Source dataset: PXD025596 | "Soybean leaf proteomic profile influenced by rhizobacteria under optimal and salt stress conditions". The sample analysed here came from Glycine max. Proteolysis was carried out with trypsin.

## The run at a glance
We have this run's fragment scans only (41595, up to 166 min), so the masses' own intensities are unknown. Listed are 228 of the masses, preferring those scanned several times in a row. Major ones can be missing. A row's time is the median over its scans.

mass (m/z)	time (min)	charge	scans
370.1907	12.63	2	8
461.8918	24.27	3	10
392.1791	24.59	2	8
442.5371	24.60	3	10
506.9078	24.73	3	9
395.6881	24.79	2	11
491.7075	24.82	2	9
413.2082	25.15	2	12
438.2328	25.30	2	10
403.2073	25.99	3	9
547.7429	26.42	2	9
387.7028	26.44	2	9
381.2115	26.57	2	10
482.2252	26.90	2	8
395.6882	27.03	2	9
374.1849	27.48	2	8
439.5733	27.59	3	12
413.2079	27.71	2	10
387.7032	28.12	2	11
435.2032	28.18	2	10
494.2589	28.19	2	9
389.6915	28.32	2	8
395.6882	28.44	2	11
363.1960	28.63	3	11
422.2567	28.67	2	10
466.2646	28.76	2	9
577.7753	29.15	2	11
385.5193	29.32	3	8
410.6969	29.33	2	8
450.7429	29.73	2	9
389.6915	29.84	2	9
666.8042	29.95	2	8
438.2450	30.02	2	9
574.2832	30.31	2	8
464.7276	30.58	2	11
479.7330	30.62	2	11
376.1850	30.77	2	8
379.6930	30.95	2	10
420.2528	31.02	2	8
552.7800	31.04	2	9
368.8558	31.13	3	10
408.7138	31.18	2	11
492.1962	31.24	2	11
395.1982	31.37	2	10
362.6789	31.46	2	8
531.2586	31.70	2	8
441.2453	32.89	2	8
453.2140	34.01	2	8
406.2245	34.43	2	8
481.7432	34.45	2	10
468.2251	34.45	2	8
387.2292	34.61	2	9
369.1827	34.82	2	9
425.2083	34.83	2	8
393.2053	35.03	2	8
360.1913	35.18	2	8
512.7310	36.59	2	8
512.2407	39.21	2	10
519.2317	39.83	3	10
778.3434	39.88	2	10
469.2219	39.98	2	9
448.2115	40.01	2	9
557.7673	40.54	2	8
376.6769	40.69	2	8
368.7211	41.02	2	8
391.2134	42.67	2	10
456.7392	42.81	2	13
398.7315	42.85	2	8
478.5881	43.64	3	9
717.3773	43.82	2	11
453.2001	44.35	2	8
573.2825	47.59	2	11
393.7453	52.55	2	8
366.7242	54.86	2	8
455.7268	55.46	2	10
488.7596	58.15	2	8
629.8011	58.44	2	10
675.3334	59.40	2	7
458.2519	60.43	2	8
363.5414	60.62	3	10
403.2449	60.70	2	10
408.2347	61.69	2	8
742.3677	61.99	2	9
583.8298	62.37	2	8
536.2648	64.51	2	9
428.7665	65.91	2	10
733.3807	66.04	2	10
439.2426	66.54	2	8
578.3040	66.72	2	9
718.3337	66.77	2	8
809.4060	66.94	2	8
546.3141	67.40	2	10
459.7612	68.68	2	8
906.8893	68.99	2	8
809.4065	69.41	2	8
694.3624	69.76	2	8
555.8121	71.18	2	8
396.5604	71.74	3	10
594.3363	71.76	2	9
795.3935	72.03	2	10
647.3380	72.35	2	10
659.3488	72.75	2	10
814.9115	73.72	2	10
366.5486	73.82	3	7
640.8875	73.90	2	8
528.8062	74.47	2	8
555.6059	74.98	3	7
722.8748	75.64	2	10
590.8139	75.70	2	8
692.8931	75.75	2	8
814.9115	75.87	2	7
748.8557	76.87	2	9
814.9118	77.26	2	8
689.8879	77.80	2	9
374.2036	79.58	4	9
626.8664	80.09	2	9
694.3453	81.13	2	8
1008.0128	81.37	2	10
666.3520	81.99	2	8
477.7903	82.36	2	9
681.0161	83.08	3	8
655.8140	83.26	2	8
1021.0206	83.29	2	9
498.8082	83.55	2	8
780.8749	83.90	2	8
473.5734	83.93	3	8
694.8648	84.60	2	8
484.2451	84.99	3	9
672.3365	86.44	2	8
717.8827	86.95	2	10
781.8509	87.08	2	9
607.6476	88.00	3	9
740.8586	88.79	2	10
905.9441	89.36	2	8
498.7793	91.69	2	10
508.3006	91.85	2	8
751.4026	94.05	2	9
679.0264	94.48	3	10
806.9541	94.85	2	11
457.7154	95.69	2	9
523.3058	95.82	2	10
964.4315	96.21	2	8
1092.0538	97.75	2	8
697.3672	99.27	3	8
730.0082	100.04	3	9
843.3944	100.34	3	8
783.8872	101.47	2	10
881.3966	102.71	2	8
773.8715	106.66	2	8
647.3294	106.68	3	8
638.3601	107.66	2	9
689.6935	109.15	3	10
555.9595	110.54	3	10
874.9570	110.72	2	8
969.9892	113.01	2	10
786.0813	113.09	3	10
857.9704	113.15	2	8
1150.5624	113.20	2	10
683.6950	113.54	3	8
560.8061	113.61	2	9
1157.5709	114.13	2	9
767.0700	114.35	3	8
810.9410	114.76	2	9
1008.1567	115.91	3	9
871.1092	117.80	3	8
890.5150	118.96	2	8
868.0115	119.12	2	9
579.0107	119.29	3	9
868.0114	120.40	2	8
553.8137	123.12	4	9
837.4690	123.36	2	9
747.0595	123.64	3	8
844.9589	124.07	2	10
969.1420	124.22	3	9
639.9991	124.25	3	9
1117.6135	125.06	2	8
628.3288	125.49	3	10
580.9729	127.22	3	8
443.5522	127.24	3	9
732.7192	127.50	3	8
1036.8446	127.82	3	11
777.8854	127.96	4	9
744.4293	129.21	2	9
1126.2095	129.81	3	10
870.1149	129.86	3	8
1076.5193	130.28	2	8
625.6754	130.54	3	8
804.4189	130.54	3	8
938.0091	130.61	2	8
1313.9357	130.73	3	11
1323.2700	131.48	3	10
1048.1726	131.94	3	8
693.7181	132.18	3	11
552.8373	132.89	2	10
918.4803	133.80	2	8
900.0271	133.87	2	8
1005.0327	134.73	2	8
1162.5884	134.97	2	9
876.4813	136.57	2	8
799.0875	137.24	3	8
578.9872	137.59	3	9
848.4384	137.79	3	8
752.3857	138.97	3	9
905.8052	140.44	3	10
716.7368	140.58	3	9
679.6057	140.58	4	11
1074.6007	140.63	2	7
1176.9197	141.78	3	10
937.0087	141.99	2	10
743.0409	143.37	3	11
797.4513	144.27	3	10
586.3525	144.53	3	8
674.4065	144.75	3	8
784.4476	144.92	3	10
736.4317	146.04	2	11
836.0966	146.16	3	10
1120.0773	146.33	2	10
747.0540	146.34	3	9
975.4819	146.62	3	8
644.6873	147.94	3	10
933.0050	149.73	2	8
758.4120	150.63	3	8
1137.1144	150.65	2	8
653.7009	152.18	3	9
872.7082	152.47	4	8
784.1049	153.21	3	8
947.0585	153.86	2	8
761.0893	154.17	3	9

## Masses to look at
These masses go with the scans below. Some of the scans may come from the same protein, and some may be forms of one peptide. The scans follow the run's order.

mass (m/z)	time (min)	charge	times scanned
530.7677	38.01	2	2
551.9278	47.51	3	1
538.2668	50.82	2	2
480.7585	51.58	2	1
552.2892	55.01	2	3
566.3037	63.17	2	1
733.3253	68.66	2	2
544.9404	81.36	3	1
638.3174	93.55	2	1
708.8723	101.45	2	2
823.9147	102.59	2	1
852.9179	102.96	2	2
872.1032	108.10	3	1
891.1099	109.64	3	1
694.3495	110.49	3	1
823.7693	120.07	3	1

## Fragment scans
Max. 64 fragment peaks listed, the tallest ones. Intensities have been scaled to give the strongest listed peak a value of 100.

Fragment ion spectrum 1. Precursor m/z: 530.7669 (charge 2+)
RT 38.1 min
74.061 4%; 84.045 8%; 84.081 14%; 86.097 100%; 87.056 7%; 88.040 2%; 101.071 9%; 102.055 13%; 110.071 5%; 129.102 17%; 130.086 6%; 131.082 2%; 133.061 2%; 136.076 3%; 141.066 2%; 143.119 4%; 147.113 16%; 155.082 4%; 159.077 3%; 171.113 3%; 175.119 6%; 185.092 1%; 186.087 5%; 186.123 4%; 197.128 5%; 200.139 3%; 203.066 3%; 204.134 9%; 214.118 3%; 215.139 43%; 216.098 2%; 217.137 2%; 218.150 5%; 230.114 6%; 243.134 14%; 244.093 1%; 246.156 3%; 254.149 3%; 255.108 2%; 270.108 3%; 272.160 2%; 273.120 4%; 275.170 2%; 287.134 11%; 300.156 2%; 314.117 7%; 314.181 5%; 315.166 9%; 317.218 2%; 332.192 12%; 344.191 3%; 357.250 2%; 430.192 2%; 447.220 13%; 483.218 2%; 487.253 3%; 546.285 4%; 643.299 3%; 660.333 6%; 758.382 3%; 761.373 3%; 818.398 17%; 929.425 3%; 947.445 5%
Possible peptides:
1. LEGTNVDQGK [99%]
From: Succinate--CoA ligase [ADP-forming] subunit beta, mitochondrial (LOC100527938, I1L8G3)
Peak labels: y1 147.113, y2 204.134, y3 332.192, y4 447.220, y5 546.285, y6 660.333, y7 761.373, y8 818.398, y9 947.445, b2 243.134, b3 300.156, y1-H2O 129.102, y1-NH3 130.086, y2-H2O 186.123, y3-H2O 314.181, y3-NH3 315.166, y4-NH3 430.192, y6-NH3 643.299, y9-H2O 929.425, a2 215.139, a3 272.160, int. GT-CO 131.082, int. GT-H2O 141.066, int. GT 159.077, int. QG 186.087, int. NV 214.118, int. TN 216.098, int. DQ 244.093, int. GTN-H2O 255.108, int. GTN 273.120, imm T 74.061, imm E-H2O 84.045, imm K-NH3 84.081, imm L/I 86.097, imm N 87.056, imm D 88.040, imm Q 101.071, imm E 102.055

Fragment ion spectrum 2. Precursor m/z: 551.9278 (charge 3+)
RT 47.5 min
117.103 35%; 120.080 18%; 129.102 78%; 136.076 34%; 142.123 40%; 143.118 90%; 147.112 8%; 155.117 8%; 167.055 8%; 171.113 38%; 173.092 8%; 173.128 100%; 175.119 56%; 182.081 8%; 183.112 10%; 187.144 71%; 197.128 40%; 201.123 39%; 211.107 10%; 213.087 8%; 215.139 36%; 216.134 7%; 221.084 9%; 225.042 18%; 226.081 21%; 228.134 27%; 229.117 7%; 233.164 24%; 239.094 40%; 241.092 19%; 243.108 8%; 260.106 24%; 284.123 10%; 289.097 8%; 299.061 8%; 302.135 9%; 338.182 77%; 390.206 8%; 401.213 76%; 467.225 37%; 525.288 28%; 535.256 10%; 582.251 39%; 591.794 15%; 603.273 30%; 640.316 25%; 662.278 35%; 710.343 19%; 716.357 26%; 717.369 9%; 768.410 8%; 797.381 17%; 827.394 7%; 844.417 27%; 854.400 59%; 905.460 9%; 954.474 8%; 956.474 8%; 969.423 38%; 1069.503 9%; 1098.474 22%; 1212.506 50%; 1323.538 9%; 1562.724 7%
Possible peptides:
1. ITVQNEDGSKDEYR [99%]
From: Fibrillarin (LOC100789137, I1MYV4)
Peak labels: y1 175.119, y2 338.182, y3 467.225, y4 582.251, y5 710.343, y6 797.381, y7 854.400, y8 969.423, y9 1098.474, y10 1212.506, b2 215.139, y11-NH3 1323.538, y11-NH3^2 662.278, b2-H2O 197.128, a2 187.144, p^2 827.394, imm Y 136.076

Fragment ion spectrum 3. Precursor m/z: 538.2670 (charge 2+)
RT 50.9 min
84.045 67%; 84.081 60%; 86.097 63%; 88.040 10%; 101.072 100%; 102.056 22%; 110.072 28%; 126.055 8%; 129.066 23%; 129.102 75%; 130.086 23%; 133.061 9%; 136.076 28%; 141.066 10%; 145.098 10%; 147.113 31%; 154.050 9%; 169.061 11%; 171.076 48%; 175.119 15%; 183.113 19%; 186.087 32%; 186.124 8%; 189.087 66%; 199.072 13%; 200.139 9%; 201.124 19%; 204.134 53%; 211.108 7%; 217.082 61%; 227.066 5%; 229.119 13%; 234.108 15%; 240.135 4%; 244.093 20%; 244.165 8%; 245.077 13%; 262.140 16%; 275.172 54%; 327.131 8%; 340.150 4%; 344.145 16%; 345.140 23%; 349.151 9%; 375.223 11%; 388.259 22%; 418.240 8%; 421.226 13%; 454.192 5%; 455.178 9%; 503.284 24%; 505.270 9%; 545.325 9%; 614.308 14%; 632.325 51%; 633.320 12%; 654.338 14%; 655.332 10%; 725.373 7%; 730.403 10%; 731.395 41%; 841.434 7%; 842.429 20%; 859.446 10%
Possible peptides:
1. TDQVEDIAGK [99%]
From: Succinate--CoA ligase [ADP-forming] subunit beta, mitochondrial (LOC100527938, I1L8G3)
Peak labels: y1 147.113, y2 204.134, y3 275.172, y4 388.259, y5 503.284, y6 632.325, y7 731.395, y8 859.446, b2 217.082, b3 345.140, y1-H2O 129.102, y1-NH3 130.086, y2-H2O 186.124, y8-H2O 841.434, y8-NH3 842.429, y8-H2O^2 421.226, b2-H2O 199.072, b3-H2O 327.131, a2 189.087, int. AG 129.066, int. VE-CO 201.124, int. VE-H2O 211.108, int. ED-H2O 227.066, int. VE 229.119, int. DQ 244.093, int. ED 245.077, int. VED 344.145, imm E-H2O 84.045, imm K-NH3 84.081, imm L/I 86.097, imm D 88.040, imm Q 101.072, imm E 102.056

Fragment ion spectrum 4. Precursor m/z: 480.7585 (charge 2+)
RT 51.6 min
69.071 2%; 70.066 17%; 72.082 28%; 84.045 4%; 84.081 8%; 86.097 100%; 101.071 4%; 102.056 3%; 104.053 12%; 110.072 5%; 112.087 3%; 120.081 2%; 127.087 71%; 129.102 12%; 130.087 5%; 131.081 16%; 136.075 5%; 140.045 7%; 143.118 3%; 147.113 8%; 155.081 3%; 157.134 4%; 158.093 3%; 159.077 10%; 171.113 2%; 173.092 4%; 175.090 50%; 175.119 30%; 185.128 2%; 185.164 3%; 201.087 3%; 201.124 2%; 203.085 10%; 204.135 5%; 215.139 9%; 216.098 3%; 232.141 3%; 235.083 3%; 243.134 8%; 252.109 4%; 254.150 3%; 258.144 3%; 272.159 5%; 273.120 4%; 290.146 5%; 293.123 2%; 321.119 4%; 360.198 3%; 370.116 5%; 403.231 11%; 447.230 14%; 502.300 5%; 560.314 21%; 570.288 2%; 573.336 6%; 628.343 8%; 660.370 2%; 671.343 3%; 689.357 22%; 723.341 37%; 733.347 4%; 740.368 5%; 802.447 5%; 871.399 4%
Possible peptides:
1. SAIELSQGR [99%]
From: NAD(P)H dehydrogenase (quinone) (GLYMA_11G152400, I1LLA7)
Peak labels: y1 175.119, y2 232.141, y3 360.198, y4 447.230, y5 560.314, y6 689.357, y7 802.447, b2 159.077, b3 272.159, y1-NH3 158.093, y6-H2O 671.343, b3-H2O 254.150, a2 131.081, int. SQG 273.120, imm E-H2O 84.045, imm L/I 86.097, imm Q 101.071, imm E 102.056, imm R-NH3 112.087

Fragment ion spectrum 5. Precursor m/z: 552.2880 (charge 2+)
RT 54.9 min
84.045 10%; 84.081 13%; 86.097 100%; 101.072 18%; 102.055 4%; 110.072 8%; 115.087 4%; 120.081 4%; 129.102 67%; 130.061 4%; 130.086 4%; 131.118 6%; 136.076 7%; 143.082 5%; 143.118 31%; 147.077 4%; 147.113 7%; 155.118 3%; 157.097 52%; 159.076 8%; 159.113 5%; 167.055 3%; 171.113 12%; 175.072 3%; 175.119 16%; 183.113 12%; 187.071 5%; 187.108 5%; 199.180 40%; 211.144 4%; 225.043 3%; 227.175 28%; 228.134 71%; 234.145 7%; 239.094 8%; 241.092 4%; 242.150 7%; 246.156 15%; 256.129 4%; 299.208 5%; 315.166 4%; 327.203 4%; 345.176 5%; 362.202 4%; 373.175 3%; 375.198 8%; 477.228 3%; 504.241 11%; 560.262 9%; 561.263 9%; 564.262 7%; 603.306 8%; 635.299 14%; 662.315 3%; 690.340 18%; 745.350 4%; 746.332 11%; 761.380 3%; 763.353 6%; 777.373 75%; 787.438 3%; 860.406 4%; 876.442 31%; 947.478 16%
Possible peptides:
1. GVAVSSVEEAR [99%]
From: Succinate--CoA ligase [ADP-forming] subunit beta, mitochondrial (LOC100527938, I1L8G3)
Peak labels: y1 175.119, y2 246.156, y3 375.198, y4 504.241, y5 603.306, y6 690.340, y7 777.373, y8 876.442, y9 947.478, b2 157.097, b3 228.134, b4 327.203, a2 129.102, a4 299.208, int. VA-CO 143.118, int. SS-CO 147.077, int. VS-CO 159.113, int. VA 171.113, int. SS 175.072, int. VS 187.108, int. AVSS 345.176, imm E-H2O 84.045, imm E 102.055
Further peaks fit a co-eluting peptide: ILLQASDQSK (2+), giving y1 147.113, b2 227.175, y2 234.145, y3 362.202, y4 477.228, y5 564.262, y6 635.299, y7 763.353

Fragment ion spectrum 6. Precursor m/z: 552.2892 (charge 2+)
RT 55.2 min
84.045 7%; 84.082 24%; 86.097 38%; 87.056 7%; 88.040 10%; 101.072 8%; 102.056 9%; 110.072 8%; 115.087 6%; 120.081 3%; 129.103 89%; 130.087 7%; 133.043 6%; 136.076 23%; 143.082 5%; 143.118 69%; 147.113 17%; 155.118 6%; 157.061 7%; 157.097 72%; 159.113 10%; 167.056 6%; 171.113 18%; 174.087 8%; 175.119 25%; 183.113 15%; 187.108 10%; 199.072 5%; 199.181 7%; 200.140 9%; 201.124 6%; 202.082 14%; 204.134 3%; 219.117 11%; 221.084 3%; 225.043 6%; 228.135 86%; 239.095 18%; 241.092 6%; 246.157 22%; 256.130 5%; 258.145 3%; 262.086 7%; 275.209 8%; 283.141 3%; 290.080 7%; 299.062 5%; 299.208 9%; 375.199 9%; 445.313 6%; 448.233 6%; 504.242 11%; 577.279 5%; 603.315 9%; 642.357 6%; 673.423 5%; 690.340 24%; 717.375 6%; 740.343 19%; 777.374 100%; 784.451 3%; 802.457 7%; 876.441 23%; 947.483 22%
Same precursor as scan 5 and at about the same time. Shared peaks include scan 5's y2, y3, y4, y5, y6, y7, y8 and y9.
Possible peptides:
1. GVAVSSVEEAR [99%]
From: Succinate--CoA ligase [ADP-forming] subunit beta, mitochondrial (LOC100527938, I1L8G3)
Peak labels: y1 175.119, y2 246.157, y3 375.199, y4 504.242, y5 603.315, y6 690.340, y7 777.374, y8 876.441, y9 947.483, b2 157.097, b3 228.135, a2 129.103, a3 200.140, int. VA-CO 143.118, int. VS-CO 159.113, int. VA 171.113, int. VS 187.108, int. AVS 258.145, imm E-H2O 84.045, imm E 102.056

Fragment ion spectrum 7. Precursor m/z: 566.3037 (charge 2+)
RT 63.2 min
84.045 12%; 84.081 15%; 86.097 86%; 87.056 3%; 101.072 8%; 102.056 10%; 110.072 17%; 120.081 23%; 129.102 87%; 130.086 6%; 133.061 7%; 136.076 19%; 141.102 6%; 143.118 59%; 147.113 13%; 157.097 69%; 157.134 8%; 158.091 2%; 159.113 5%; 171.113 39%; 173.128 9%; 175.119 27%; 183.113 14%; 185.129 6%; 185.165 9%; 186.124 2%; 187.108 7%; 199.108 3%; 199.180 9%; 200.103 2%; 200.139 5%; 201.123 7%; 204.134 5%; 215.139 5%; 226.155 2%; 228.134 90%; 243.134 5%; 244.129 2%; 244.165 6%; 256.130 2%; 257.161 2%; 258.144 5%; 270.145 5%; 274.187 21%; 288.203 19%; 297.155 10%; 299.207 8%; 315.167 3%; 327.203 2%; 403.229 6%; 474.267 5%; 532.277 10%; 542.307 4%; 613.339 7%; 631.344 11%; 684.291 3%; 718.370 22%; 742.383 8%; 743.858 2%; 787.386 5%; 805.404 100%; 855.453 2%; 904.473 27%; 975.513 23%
Possible peptides:
1. GVAVSSVEEVR [99%]
From: a variant or close relative of Succinate--CoA ligase [ADP-forming] subunit beta, mitochondrial (LOC100527938, I1L8G3)
Peak labels: y1 175.119, y2 274.187, y3 403.229, y4 532.277, y5 631.344, y6 718.370, y7 805.404, y8 904.473, y9 975.513, b2 157.097, b3 228.134, b4 327.203, y1-NH3 158.091, y2-NH3 257.161, a2 129.102, a3 200.139, a4 299.207, int. VA-CO 143.118, int. VS-CO 159.113, int. VA 171.113, int. VS 187.108, int. AVS 258.144, imm E-H2O 84.045, imm E 102.056

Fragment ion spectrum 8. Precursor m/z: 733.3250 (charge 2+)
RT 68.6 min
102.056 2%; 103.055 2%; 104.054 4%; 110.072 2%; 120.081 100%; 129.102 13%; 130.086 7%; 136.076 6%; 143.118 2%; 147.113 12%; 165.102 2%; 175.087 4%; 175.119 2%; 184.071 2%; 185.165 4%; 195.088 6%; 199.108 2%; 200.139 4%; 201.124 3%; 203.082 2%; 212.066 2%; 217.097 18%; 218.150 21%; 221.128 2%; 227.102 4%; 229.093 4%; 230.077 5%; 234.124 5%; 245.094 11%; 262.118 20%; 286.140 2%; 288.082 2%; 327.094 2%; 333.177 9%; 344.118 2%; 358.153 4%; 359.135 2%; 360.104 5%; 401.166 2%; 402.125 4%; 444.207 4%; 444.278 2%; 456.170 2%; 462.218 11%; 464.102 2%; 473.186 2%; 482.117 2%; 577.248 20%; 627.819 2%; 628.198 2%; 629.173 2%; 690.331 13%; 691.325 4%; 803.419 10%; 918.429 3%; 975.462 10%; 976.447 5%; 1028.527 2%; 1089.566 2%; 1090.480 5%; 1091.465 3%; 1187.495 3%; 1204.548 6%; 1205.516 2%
Possible peptides:
1. FNNDGDLIDEDAK [99%]
From: NAD(P)H dehydrogenase (quinone) (GLYMA_11G152400, I1LLA7)
Peak labels: y1 147.113, y2 218.150, y3 333.177, y4 462.218, y5 577.248, y6 690.331, y7 803.419, y8 918.429, y9 975.462, y10 1090.480, y11 1204.548, b2 262.118, y1-H2O 129.102, y1-NH3 130.086, y2-H2O 200.139, y2-NH3 201.124, y4-H2O 444.207, y11-NH3 1187.495, b2-NH3 245.094, b3-H2O 358.153, b3-NH3 359.135, a2 234.124, int. NN 229.093, int. ND 230.077, int. GDL 286.140, int. DGD 288.082, int. NND 344.118, int. DED 360.104, int. DGDL 401.166, int. NDGD 402.125, int. IDED 473.186, imm E 102.056, imm F 120.081

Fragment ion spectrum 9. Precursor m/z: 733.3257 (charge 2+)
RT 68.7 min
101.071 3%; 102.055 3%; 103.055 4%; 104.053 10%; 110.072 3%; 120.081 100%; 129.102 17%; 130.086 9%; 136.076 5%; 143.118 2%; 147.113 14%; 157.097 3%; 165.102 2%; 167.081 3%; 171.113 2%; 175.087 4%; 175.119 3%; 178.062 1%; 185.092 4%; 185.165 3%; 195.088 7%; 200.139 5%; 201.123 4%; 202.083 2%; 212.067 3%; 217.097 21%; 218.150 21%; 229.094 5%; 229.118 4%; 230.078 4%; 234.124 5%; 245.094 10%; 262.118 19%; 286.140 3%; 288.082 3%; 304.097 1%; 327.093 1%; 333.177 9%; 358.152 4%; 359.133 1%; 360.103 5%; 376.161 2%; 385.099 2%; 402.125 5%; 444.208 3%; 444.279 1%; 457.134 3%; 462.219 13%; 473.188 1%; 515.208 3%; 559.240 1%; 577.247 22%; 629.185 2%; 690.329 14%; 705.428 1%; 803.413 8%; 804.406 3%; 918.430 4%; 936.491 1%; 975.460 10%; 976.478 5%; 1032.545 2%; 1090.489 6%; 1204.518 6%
Same precursor as scan 8 and at about the same time. The peaks in common include scan 8's y2, y3, y4, y5, y6, y7, y9 and y10.
Possible peptides:
1. FNNDGDLIDEDAK [99%]
From: NAD(P)H dehydrogenase (quinone) (GLYMA_11G152400, I1LLA7)
Peak labels: y1 147.113, y2 218.150, y3 333.177, y4 462.219, y5 577.247, y6 690.329, y7 803.413, y9 975.460, y10 1090.489, b2 262.118, b3 376.161, y1-H2O 129.102, y1-NH3 130.086, y2-H2O 200.139, y2-NH3 201.123, y4-H2O 444.208, y5-H2O 559.240, b2-NH3 245.094, b3-H2O 358.152, b3-NH3 359.133, a2 234.124, int. ND-CO 202.083, int. NN 229.094, int. DL 229.118, int. ND 230.078, int. GDL 286.140, int. DGD 288.082, int. DED 360.103, int. NDGD 402.125, int. IDED 473.188, imm E 102.055, imm F 120.081

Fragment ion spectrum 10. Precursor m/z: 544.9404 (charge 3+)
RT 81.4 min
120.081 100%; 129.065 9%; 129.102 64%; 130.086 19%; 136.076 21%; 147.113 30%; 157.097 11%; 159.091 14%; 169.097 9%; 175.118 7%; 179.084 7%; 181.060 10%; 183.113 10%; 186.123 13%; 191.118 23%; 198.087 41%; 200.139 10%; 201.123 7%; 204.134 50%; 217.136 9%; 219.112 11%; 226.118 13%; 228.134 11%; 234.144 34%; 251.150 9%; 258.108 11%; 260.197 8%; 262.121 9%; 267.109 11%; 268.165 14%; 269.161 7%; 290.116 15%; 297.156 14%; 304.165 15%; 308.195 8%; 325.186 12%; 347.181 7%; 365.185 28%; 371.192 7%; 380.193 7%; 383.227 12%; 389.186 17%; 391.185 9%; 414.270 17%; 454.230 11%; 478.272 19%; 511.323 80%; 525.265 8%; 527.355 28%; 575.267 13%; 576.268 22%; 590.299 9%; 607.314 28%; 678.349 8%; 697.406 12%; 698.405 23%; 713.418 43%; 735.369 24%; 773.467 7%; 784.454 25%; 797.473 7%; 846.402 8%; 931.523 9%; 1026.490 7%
Possible peptides:
1. LNIHEYQGAELMSK [99%]
From: Succinate--CoA ligase [ADP-forming] subunit beta, mitochondrial (LOC100527938, I1L8G3)
Peak labels: y1 147.113, y2 234.144, y3 365.185, y6 678.349, y7 735.369, b2 228.134, b4 478.272, b5 607.314, b5^2 304.165, b9 1026.490, y1-H2O 129.102, y1-NH3 130.086, y8-NH3 846.402, b5-NH3 590.299, a2 200.139, int. GAE 258.108, int. GAEL 371.192, int. IHE 380.193, imm Y 136.076

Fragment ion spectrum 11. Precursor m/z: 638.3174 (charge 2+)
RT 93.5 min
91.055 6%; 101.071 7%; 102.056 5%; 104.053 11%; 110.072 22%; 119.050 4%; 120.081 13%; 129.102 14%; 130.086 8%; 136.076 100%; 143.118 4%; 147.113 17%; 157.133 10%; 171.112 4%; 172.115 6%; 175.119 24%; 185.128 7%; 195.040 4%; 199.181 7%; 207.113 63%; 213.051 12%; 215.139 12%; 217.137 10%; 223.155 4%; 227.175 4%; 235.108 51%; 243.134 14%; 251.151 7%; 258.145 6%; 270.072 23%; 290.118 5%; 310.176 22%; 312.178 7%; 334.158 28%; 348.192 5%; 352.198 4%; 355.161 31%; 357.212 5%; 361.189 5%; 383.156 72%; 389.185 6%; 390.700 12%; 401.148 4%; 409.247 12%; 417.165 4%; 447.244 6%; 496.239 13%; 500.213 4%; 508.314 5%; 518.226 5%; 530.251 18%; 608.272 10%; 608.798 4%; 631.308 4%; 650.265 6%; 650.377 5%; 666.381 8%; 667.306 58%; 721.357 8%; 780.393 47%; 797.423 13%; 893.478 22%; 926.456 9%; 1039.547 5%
Possible peptides:
1. YSVEMSAVVYK [99%]
From: Seed linoleate 9S-lipoxygenase-3 (LOX1.3, P09186)
Peak labels: y1 147.113, y2 310.176, y3 409.247, y4 508.314, y6 666.381, y7 797.423, y8 926.456, y1-H2O 129.102, y1-NH3 130.086, y7-NH3 780.393, y7-NH3^2 390.700, int. SAV 258.145, int. MSA 290.118, int. SAVV 357.212, int. MSAV 389.185, imm E 102.056, imm M 104.053, imm Y 136.076

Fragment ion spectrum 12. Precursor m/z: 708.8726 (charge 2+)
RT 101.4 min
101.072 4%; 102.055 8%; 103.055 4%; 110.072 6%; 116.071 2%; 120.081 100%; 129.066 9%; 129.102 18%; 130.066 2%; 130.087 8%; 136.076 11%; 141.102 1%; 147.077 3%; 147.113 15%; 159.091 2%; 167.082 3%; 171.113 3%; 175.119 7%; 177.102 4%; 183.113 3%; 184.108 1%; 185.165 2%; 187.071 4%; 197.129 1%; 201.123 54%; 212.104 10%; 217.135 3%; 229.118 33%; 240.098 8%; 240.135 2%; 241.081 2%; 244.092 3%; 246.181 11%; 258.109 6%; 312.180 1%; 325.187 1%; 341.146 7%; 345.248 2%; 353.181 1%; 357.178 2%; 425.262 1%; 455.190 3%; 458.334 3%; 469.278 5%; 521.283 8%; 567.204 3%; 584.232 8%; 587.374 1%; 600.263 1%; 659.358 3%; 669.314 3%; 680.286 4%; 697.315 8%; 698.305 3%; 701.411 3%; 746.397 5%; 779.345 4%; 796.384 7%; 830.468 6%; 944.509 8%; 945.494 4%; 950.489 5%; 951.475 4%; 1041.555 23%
Possible peptides:
1. DLFPNENELVVK [99%]
From: Succinate--CoA ligase [ADP-forming] subunit beta, mitochondrial (LOC100527938, I1L8G3)
Peak labels: y1 147.113, y2 246.181, y3 345.248, y4 458.334, y5 587.374, y6 701.411, y7 830.468, y8 944.509, y9 1041.555, y9^2 521.283, b2 229.118, y1-H2O 129.102, y1-NH3 130.087, b6-H2O 698.305, a2 201.123, int. PN-CO 184.108, int. PN 212.104, int. NE 244.092, int. PNE 341.146, int. NEL 357.178, int. PNEN 455.190, int. PNENE 584.232, int. PNENEL 697.315, imm E 102.055, imm F 120.081

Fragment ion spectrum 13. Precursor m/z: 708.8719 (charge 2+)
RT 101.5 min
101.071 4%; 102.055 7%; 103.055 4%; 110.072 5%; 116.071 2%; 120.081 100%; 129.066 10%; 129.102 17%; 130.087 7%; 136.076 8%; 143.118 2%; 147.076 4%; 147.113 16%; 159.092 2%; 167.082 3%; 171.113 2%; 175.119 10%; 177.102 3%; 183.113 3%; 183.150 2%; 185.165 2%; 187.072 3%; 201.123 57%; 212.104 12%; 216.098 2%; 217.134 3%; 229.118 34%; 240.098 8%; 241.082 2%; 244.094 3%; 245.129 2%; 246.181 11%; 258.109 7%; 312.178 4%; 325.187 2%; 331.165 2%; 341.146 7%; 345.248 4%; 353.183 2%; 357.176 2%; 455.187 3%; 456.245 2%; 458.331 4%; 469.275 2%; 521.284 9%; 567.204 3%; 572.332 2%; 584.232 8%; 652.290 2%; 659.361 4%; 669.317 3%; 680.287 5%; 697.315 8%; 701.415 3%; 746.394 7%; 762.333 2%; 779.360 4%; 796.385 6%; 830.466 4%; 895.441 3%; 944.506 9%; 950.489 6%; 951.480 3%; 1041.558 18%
The same precursor as scan 12 and at about the same time. The peaks in common include that scan's y2, y3, y4, y6, y7, y8, y9 and y9^2.
Possible peptides:
1. DLFPNENELVVK [99%]
From: Succinate--CoA ligase [ADP-forming] subunit beta, mitochondrial (LOC100527938, I1L8G3)
Peak labels: y1 147.113, y2 246.181, y3 345.248, y4 458.331, y6 701.415, y7 830.466, y8 944.506, y9 1041.558, y9^2 521.284, b2 229.118, y1-H2O 129.102, y1-NH3 130.087, a2 201.123, int. PN 212.104, int. NE-CO 216.098, int. FP-CO 217.134, int. NE 244.094, int. FP 245.129, int. PNE 341.146, int. NEL 357.176, int. PNEN 455.187, int. NELV 456.245, int. PNENE 584.232, int. PNENEL 697.315, imm E 102.055, imm F 120.081

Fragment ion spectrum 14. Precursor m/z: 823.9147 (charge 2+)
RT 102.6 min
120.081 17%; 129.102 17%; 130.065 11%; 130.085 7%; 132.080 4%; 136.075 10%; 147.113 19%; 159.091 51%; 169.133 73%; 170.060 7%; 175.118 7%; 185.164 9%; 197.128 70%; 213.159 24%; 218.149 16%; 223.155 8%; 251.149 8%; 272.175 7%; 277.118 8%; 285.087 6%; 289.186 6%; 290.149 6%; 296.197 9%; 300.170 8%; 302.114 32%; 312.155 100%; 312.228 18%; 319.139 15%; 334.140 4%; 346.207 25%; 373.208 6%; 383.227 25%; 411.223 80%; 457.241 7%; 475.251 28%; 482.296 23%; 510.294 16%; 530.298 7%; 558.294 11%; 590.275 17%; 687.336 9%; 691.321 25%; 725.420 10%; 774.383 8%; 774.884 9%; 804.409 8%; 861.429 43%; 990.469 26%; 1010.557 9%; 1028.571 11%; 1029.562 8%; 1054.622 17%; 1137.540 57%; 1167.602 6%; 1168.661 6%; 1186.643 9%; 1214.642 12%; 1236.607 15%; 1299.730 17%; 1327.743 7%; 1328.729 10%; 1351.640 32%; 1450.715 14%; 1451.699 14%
Possible peptides:
1. VPVDVFEGITDEGAAK [99%]
From: Succinate--CoA ligase [ADP-forming] subunit beta, mitochondrial (LOC100527938, I1L8G3)
Peak labels: y1 147.113, y2 218.149, y3 289.186, y4 346.207, y5 475.251, y6 590.275, y7 691.321, y8 804.409, y9 861.429, y10 990.469, y11 1137.540, y12 1236.607, y13 1351.640, y14 1450.715, y15^2 774.383, b2 197.128, b3 296.197, b4 411.223, b5 510.294, y1-H2O 129.102, y1-NH3 130.085, y5-H2O 457.241, a2 169.133, a4 383.227, a5 482.296, int. FE 277.118, int. PVD 312.155, int. FEG 334.140, int. PVDVF 558.294, int. PVDVFE 687.336, imm F 120.081, y15^2 iso1 774.884

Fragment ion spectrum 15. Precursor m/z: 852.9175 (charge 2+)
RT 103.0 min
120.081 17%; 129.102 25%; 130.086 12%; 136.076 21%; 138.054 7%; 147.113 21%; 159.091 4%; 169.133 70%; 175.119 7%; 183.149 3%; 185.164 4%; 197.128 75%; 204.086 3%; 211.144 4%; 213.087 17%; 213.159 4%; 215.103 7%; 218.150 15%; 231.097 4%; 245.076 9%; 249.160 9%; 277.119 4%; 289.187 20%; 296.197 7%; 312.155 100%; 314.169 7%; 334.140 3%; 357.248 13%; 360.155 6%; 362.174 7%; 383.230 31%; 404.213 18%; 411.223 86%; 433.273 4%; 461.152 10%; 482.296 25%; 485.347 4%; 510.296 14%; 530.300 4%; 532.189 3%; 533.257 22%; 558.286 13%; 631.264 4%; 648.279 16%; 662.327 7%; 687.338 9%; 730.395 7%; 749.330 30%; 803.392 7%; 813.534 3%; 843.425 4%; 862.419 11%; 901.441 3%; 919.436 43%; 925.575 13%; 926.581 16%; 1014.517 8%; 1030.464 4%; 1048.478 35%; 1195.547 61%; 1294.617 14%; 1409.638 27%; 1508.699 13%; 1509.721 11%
Possible peptides:
1. VPVDVFEGITDEDAAK [99%]
From: a variant or close relative of Succinate--CoA ligase [ADP-forming] subunit beta, mitochondrial (LOC100527938, I1L8G3)
Peak labels: y1 147.113, y2 218.150, y3 289.187, y4 404.213, y5 533.257, y6 648.279, y7 749.330, y8 862.419, y9 919.436, y10 1048.478, y11 1195.547, y12 1294.617, y13 1409.638, y14 1508.699, y15^2 803.392, b2 197.128, b3 296.197, b4 411.223, b5 510.296, b8 843.425, y1-H2O 129.102, y1-NH3 130.086, y10-H2O 1030.464, a2 169.133, a4 383.230, a5 482.296, int. VD 215.103, int. DE 245.076, int. FE 277.119, int. PVD 312.155, int. VDV 314.169, int. FEG 334.140, int. DVF 362.174, int. TDED 461.152, int. PVDVFE 687.338, imm F 120.081

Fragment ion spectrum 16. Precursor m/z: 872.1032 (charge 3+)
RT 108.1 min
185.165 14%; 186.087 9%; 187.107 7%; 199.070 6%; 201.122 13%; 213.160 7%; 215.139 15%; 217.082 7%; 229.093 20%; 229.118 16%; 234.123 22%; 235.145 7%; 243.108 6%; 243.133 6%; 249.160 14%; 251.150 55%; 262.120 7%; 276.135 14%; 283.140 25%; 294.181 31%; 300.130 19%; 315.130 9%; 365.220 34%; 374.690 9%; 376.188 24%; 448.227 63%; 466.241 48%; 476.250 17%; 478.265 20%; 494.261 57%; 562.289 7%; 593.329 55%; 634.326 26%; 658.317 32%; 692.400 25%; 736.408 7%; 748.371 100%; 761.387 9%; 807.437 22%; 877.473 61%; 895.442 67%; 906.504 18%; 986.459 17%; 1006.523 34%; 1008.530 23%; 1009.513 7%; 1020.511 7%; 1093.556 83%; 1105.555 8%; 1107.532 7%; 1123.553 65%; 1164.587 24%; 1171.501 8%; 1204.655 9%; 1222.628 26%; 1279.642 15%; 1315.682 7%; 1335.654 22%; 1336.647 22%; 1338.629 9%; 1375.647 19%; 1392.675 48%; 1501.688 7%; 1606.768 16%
Possible peptides:
1. LHGGTPANFLDVGGNASEGQVVEAFK [99%]
From: a variant or close relative of Succinate--CoA ligase [ADP-forming] subunit beta, mitochondrial (LOC100527938, I1L8G3)
Peak labels: y2 294.181, y3 365.220, y4 494.261, y5 593.329, y6 692.400, y8 877.473, y9 1006.523, y10 1093.556, y11 1164.587, y13 1335.654, y14 1392.675, y16 1606.768, b2 251.150, b5 466.241, b7 634.326, b8 748.371, b8^2 374.690, b9 895.442, b9^2 448.227, b10 1008.530, b11 1123.553, b11^2 562.289, b12 1222.628, b13 1279.642, b14 1336.647, b16^2 761.387, y4-H2O 476.250, y14-NH3 1375.647, b11-H2O 1105.555, int. AN 186.087, int. SE-H2O 199.070, int. LD-CO 201.122, int. SE 217.082, int. GGN 229.093, int. LD 229.118, int. NF-CO 234.123, int. GNA 243.108, int. NF 262.120, int. PAN 283.140, int. GGNA 300.130, int. EGQ 315.130, int. FLD 376.188, int. PANFLD 658.317

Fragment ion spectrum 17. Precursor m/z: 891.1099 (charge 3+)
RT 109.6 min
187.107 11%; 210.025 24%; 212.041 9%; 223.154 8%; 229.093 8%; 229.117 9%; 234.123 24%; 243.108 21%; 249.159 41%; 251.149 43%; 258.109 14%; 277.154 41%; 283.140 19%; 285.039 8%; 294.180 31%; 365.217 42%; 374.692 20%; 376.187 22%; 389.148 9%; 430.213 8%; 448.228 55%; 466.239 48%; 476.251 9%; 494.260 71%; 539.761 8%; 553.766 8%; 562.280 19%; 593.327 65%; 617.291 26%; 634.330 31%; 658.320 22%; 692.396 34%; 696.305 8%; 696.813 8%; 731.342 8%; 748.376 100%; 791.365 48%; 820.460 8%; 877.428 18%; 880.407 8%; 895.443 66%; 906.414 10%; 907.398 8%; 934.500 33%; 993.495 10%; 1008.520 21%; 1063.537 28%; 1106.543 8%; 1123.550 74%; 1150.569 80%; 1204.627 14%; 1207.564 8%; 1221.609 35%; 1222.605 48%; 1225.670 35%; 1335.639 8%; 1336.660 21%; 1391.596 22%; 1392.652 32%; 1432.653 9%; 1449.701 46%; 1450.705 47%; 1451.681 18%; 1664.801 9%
Possible peptides:
1. LHGGTPANFLDVGGNASENQVVEAFK [99%]
From: Succinate--CoA ligase [ADP-forming] subunit beta, mitochondrial (LOC100527938, I1L8G3)
Peak labels: y2 294.180, y3 365.217, y4 494.260, y5 593.327, y6 692.396, y7 820.460, y8 934.500, y9 1063.537, y10 1150.569, y11 1221.609, y12 1335.639, y13 1392.652, y14 1449.701, b2 251.149, b5 466.239, b7 634.330, b8 748.376, b8^2 374.692, b9 895.443, b9^2 448.228, b10 1008.520, b11 1123.550, b11^2 562.280, b12 1222.605, b14 1336.660, b15 1450.705, y2-NH3 277.154, y4-H2O 476.251, y14-NH3 1432.653, b8-NH3 731.342, b9-H2O 877.428, b11-NH3^2 553.766, a2 223.154, int. GGN 229.093, int. LD 229.117, int. NQ 243.108, int. PAN 283.140, int. FLD 376.187, int. PANFLD 658.320

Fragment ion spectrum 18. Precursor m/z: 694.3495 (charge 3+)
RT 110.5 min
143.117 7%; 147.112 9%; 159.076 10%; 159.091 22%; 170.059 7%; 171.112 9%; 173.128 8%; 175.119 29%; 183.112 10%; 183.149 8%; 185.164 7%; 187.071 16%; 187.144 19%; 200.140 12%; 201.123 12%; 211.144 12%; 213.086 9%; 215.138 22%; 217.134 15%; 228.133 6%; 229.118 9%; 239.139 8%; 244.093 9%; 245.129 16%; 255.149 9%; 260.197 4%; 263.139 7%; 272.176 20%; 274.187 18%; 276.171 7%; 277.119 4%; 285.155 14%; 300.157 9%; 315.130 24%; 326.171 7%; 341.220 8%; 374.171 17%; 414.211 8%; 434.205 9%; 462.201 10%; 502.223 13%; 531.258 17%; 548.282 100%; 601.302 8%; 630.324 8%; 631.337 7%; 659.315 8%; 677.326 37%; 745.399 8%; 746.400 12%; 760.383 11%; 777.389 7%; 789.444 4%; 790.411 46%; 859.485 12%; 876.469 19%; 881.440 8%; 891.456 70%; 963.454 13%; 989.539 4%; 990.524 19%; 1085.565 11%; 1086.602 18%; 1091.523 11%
Possible peptides:
1. ADQFKPFEQVTLEPFER [99%]
From: Fibrillarin (LOC100789137, I1MYV4)
Peak labels: y1 175.119, y4 548.282, y5 677.326, y6 790.411, y7 891.456, y8 990.524, b2 187.071, b3 315.130, b4 462.201, b8 963.454, b9 1091.523, y3-NH3 434.205, y4-NH3 531.258, y5-H2O 659.315, a2 159.076, int. VT-CO 173.128, int. VT-H2O 183.112, int. TL-CO 187.144, int. QV-CO 200.140, int. VT 201.123, int. TL 215.138, int. PF-CO 217.134, int. QV 228.133, int. DQ 244.093, int. PF 245.129, int. FK 276.171, int. FE 277.119, int. PFE 374.171, int. PFEQV 601.302

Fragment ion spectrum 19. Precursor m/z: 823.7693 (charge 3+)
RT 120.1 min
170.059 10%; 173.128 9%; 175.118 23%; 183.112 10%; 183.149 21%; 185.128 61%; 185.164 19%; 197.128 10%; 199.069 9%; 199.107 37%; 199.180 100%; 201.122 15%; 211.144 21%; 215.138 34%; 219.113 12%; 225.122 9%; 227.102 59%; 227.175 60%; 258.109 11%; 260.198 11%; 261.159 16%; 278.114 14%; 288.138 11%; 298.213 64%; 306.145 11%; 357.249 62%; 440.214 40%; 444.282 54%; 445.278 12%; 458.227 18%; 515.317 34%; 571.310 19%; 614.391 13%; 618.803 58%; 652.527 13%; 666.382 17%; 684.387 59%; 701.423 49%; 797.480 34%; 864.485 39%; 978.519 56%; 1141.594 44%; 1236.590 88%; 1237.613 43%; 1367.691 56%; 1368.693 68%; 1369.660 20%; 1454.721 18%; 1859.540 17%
Possible peptides:
1. ILAADSILFASPEYNYSVASPLK [99%]
From: NAD(P)H dehydrogenase (quinone) (GLYMA_11G152400, I1LLA7)
Peak labels: y2 260.198, y3 357.249, y4 444.282, y5 515.317, y6 614.391, y7 701.423, y8 864.485, y9 978.519, y10 1141.594, y12 1367.691, y13 1454.721, b2 227.175, b3 298.213, b6 571.310, b7 684.387, b8 797.480, b7-H2O 666.382, a2 199.180, int. SI-CO 173.128, int. SI-H2O 183.112, int. PL-CO 183.149, int. LA 185.128, int. PE-CO 199.107, int. SI 201.122, int. PL 211.144, int. FA 219.113, int. PE 227.102, int. AAD 258.109, int. LF 261.159, int. YN 278.114, int. FAS-H2O 288.138, int. FAS 306.145, y12 iso1 1368.693

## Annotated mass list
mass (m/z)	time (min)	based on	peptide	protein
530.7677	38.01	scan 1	LEGTNVDQGK	Succinate--CoA ligase [ADP-forming] subunit beta, mitochondrial (I1L8G3)
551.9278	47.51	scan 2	ITVQNEDGSKDEYR	Fibrillarin (I1MYV4)
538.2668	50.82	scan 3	TDQVEDIAGK	Succinate--CoA ligase [ADP-forming] subunit beta, mitochondrial (I1L8G3)
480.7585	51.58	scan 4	SAIELSQGR	NAD(P)H dehydrogenase (quinone) (I1LLA7)
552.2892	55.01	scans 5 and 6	GVAVSSVEEAR	Succinate--CoA ligase [ADP-forming] subunit beta, mitochondrial (I1L8G3)
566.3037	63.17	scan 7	GVAVSSVEEVR	a variant or close relative of Succinate--CoA ligase [ADP-forming] subunit beta, mitochondrial (I1L8G3)
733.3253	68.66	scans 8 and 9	FNNDGDLIDEDAK	NAD(P)H dehydrogenase (quinone) (I1LLA7)
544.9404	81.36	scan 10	LNIHEYQGAELMSK	Succinate--CoA ligase [ADP-forming] subunit beta, mitochondrial (I1L8G3)
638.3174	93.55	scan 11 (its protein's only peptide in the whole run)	YSVEMSAVVYK	LOX1.3 (rests on one peptide)
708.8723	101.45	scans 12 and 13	DLFPNENELVVK	Succinate--CoA ligase [ADP-forming] subunit beta, mitochondrial (I1L8G3)
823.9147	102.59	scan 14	VPVDVFEGITDEGAAK	Succinate--CoA ligase [ADP-forming] subunit beta, mitochondrial (I1L8G3)
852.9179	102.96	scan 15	VPVDVFEGITDEDAAK	a variant or close relative of Succinate--CoA ligase [ADP-forming] subunit beta, mitochondrial (I1L8G3)
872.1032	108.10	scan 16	LHGGTPANFLDVGGNASEGQVVEAFK	a variant or close relative of Succinate--CoA ligase [ADP-forming] subunit beta, mitochondrial (I1L8G3)
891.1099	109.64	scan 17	LHGGTPANFLDVGGNASENQVVEAFK	Succinate--CoA ligase [ADP-forming] subunit beta, mitochondrial (I1L8G3)
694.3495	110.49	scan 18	ADQFKPFEQVTLEPFER	Fibrillarin (I1MYV4)
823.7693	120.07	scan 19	ILAADSILFASPEYNYSVASPLK	NAD(P)H dehydrogenase (quinone) (I1LLA7)

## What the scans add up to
- Scans 1, 3, 5, 6, 7, 10, 12, 13, 14, 15, 16 and 17: 10 peptides of Succinate--CoA ligase [ADP-forming] subunit beta, mitochondrial (LOC100527938, I1L8G3) or of its close relatives.
- Scans 2 and 18: 2 peptides of Fibrillarin (LOC100789137, I1MYV4). These scans cover residues 111-124 and 277-293 of its 313 residues.
- Scans 4, 8, 9 and 19: 3 peptides of NAD(P)H dehydrogenase (quinone) (GLYMA_11G152400, I1LLA7). These scans cover residues 33-41, 79-101 and 165-177 of its 198 residues.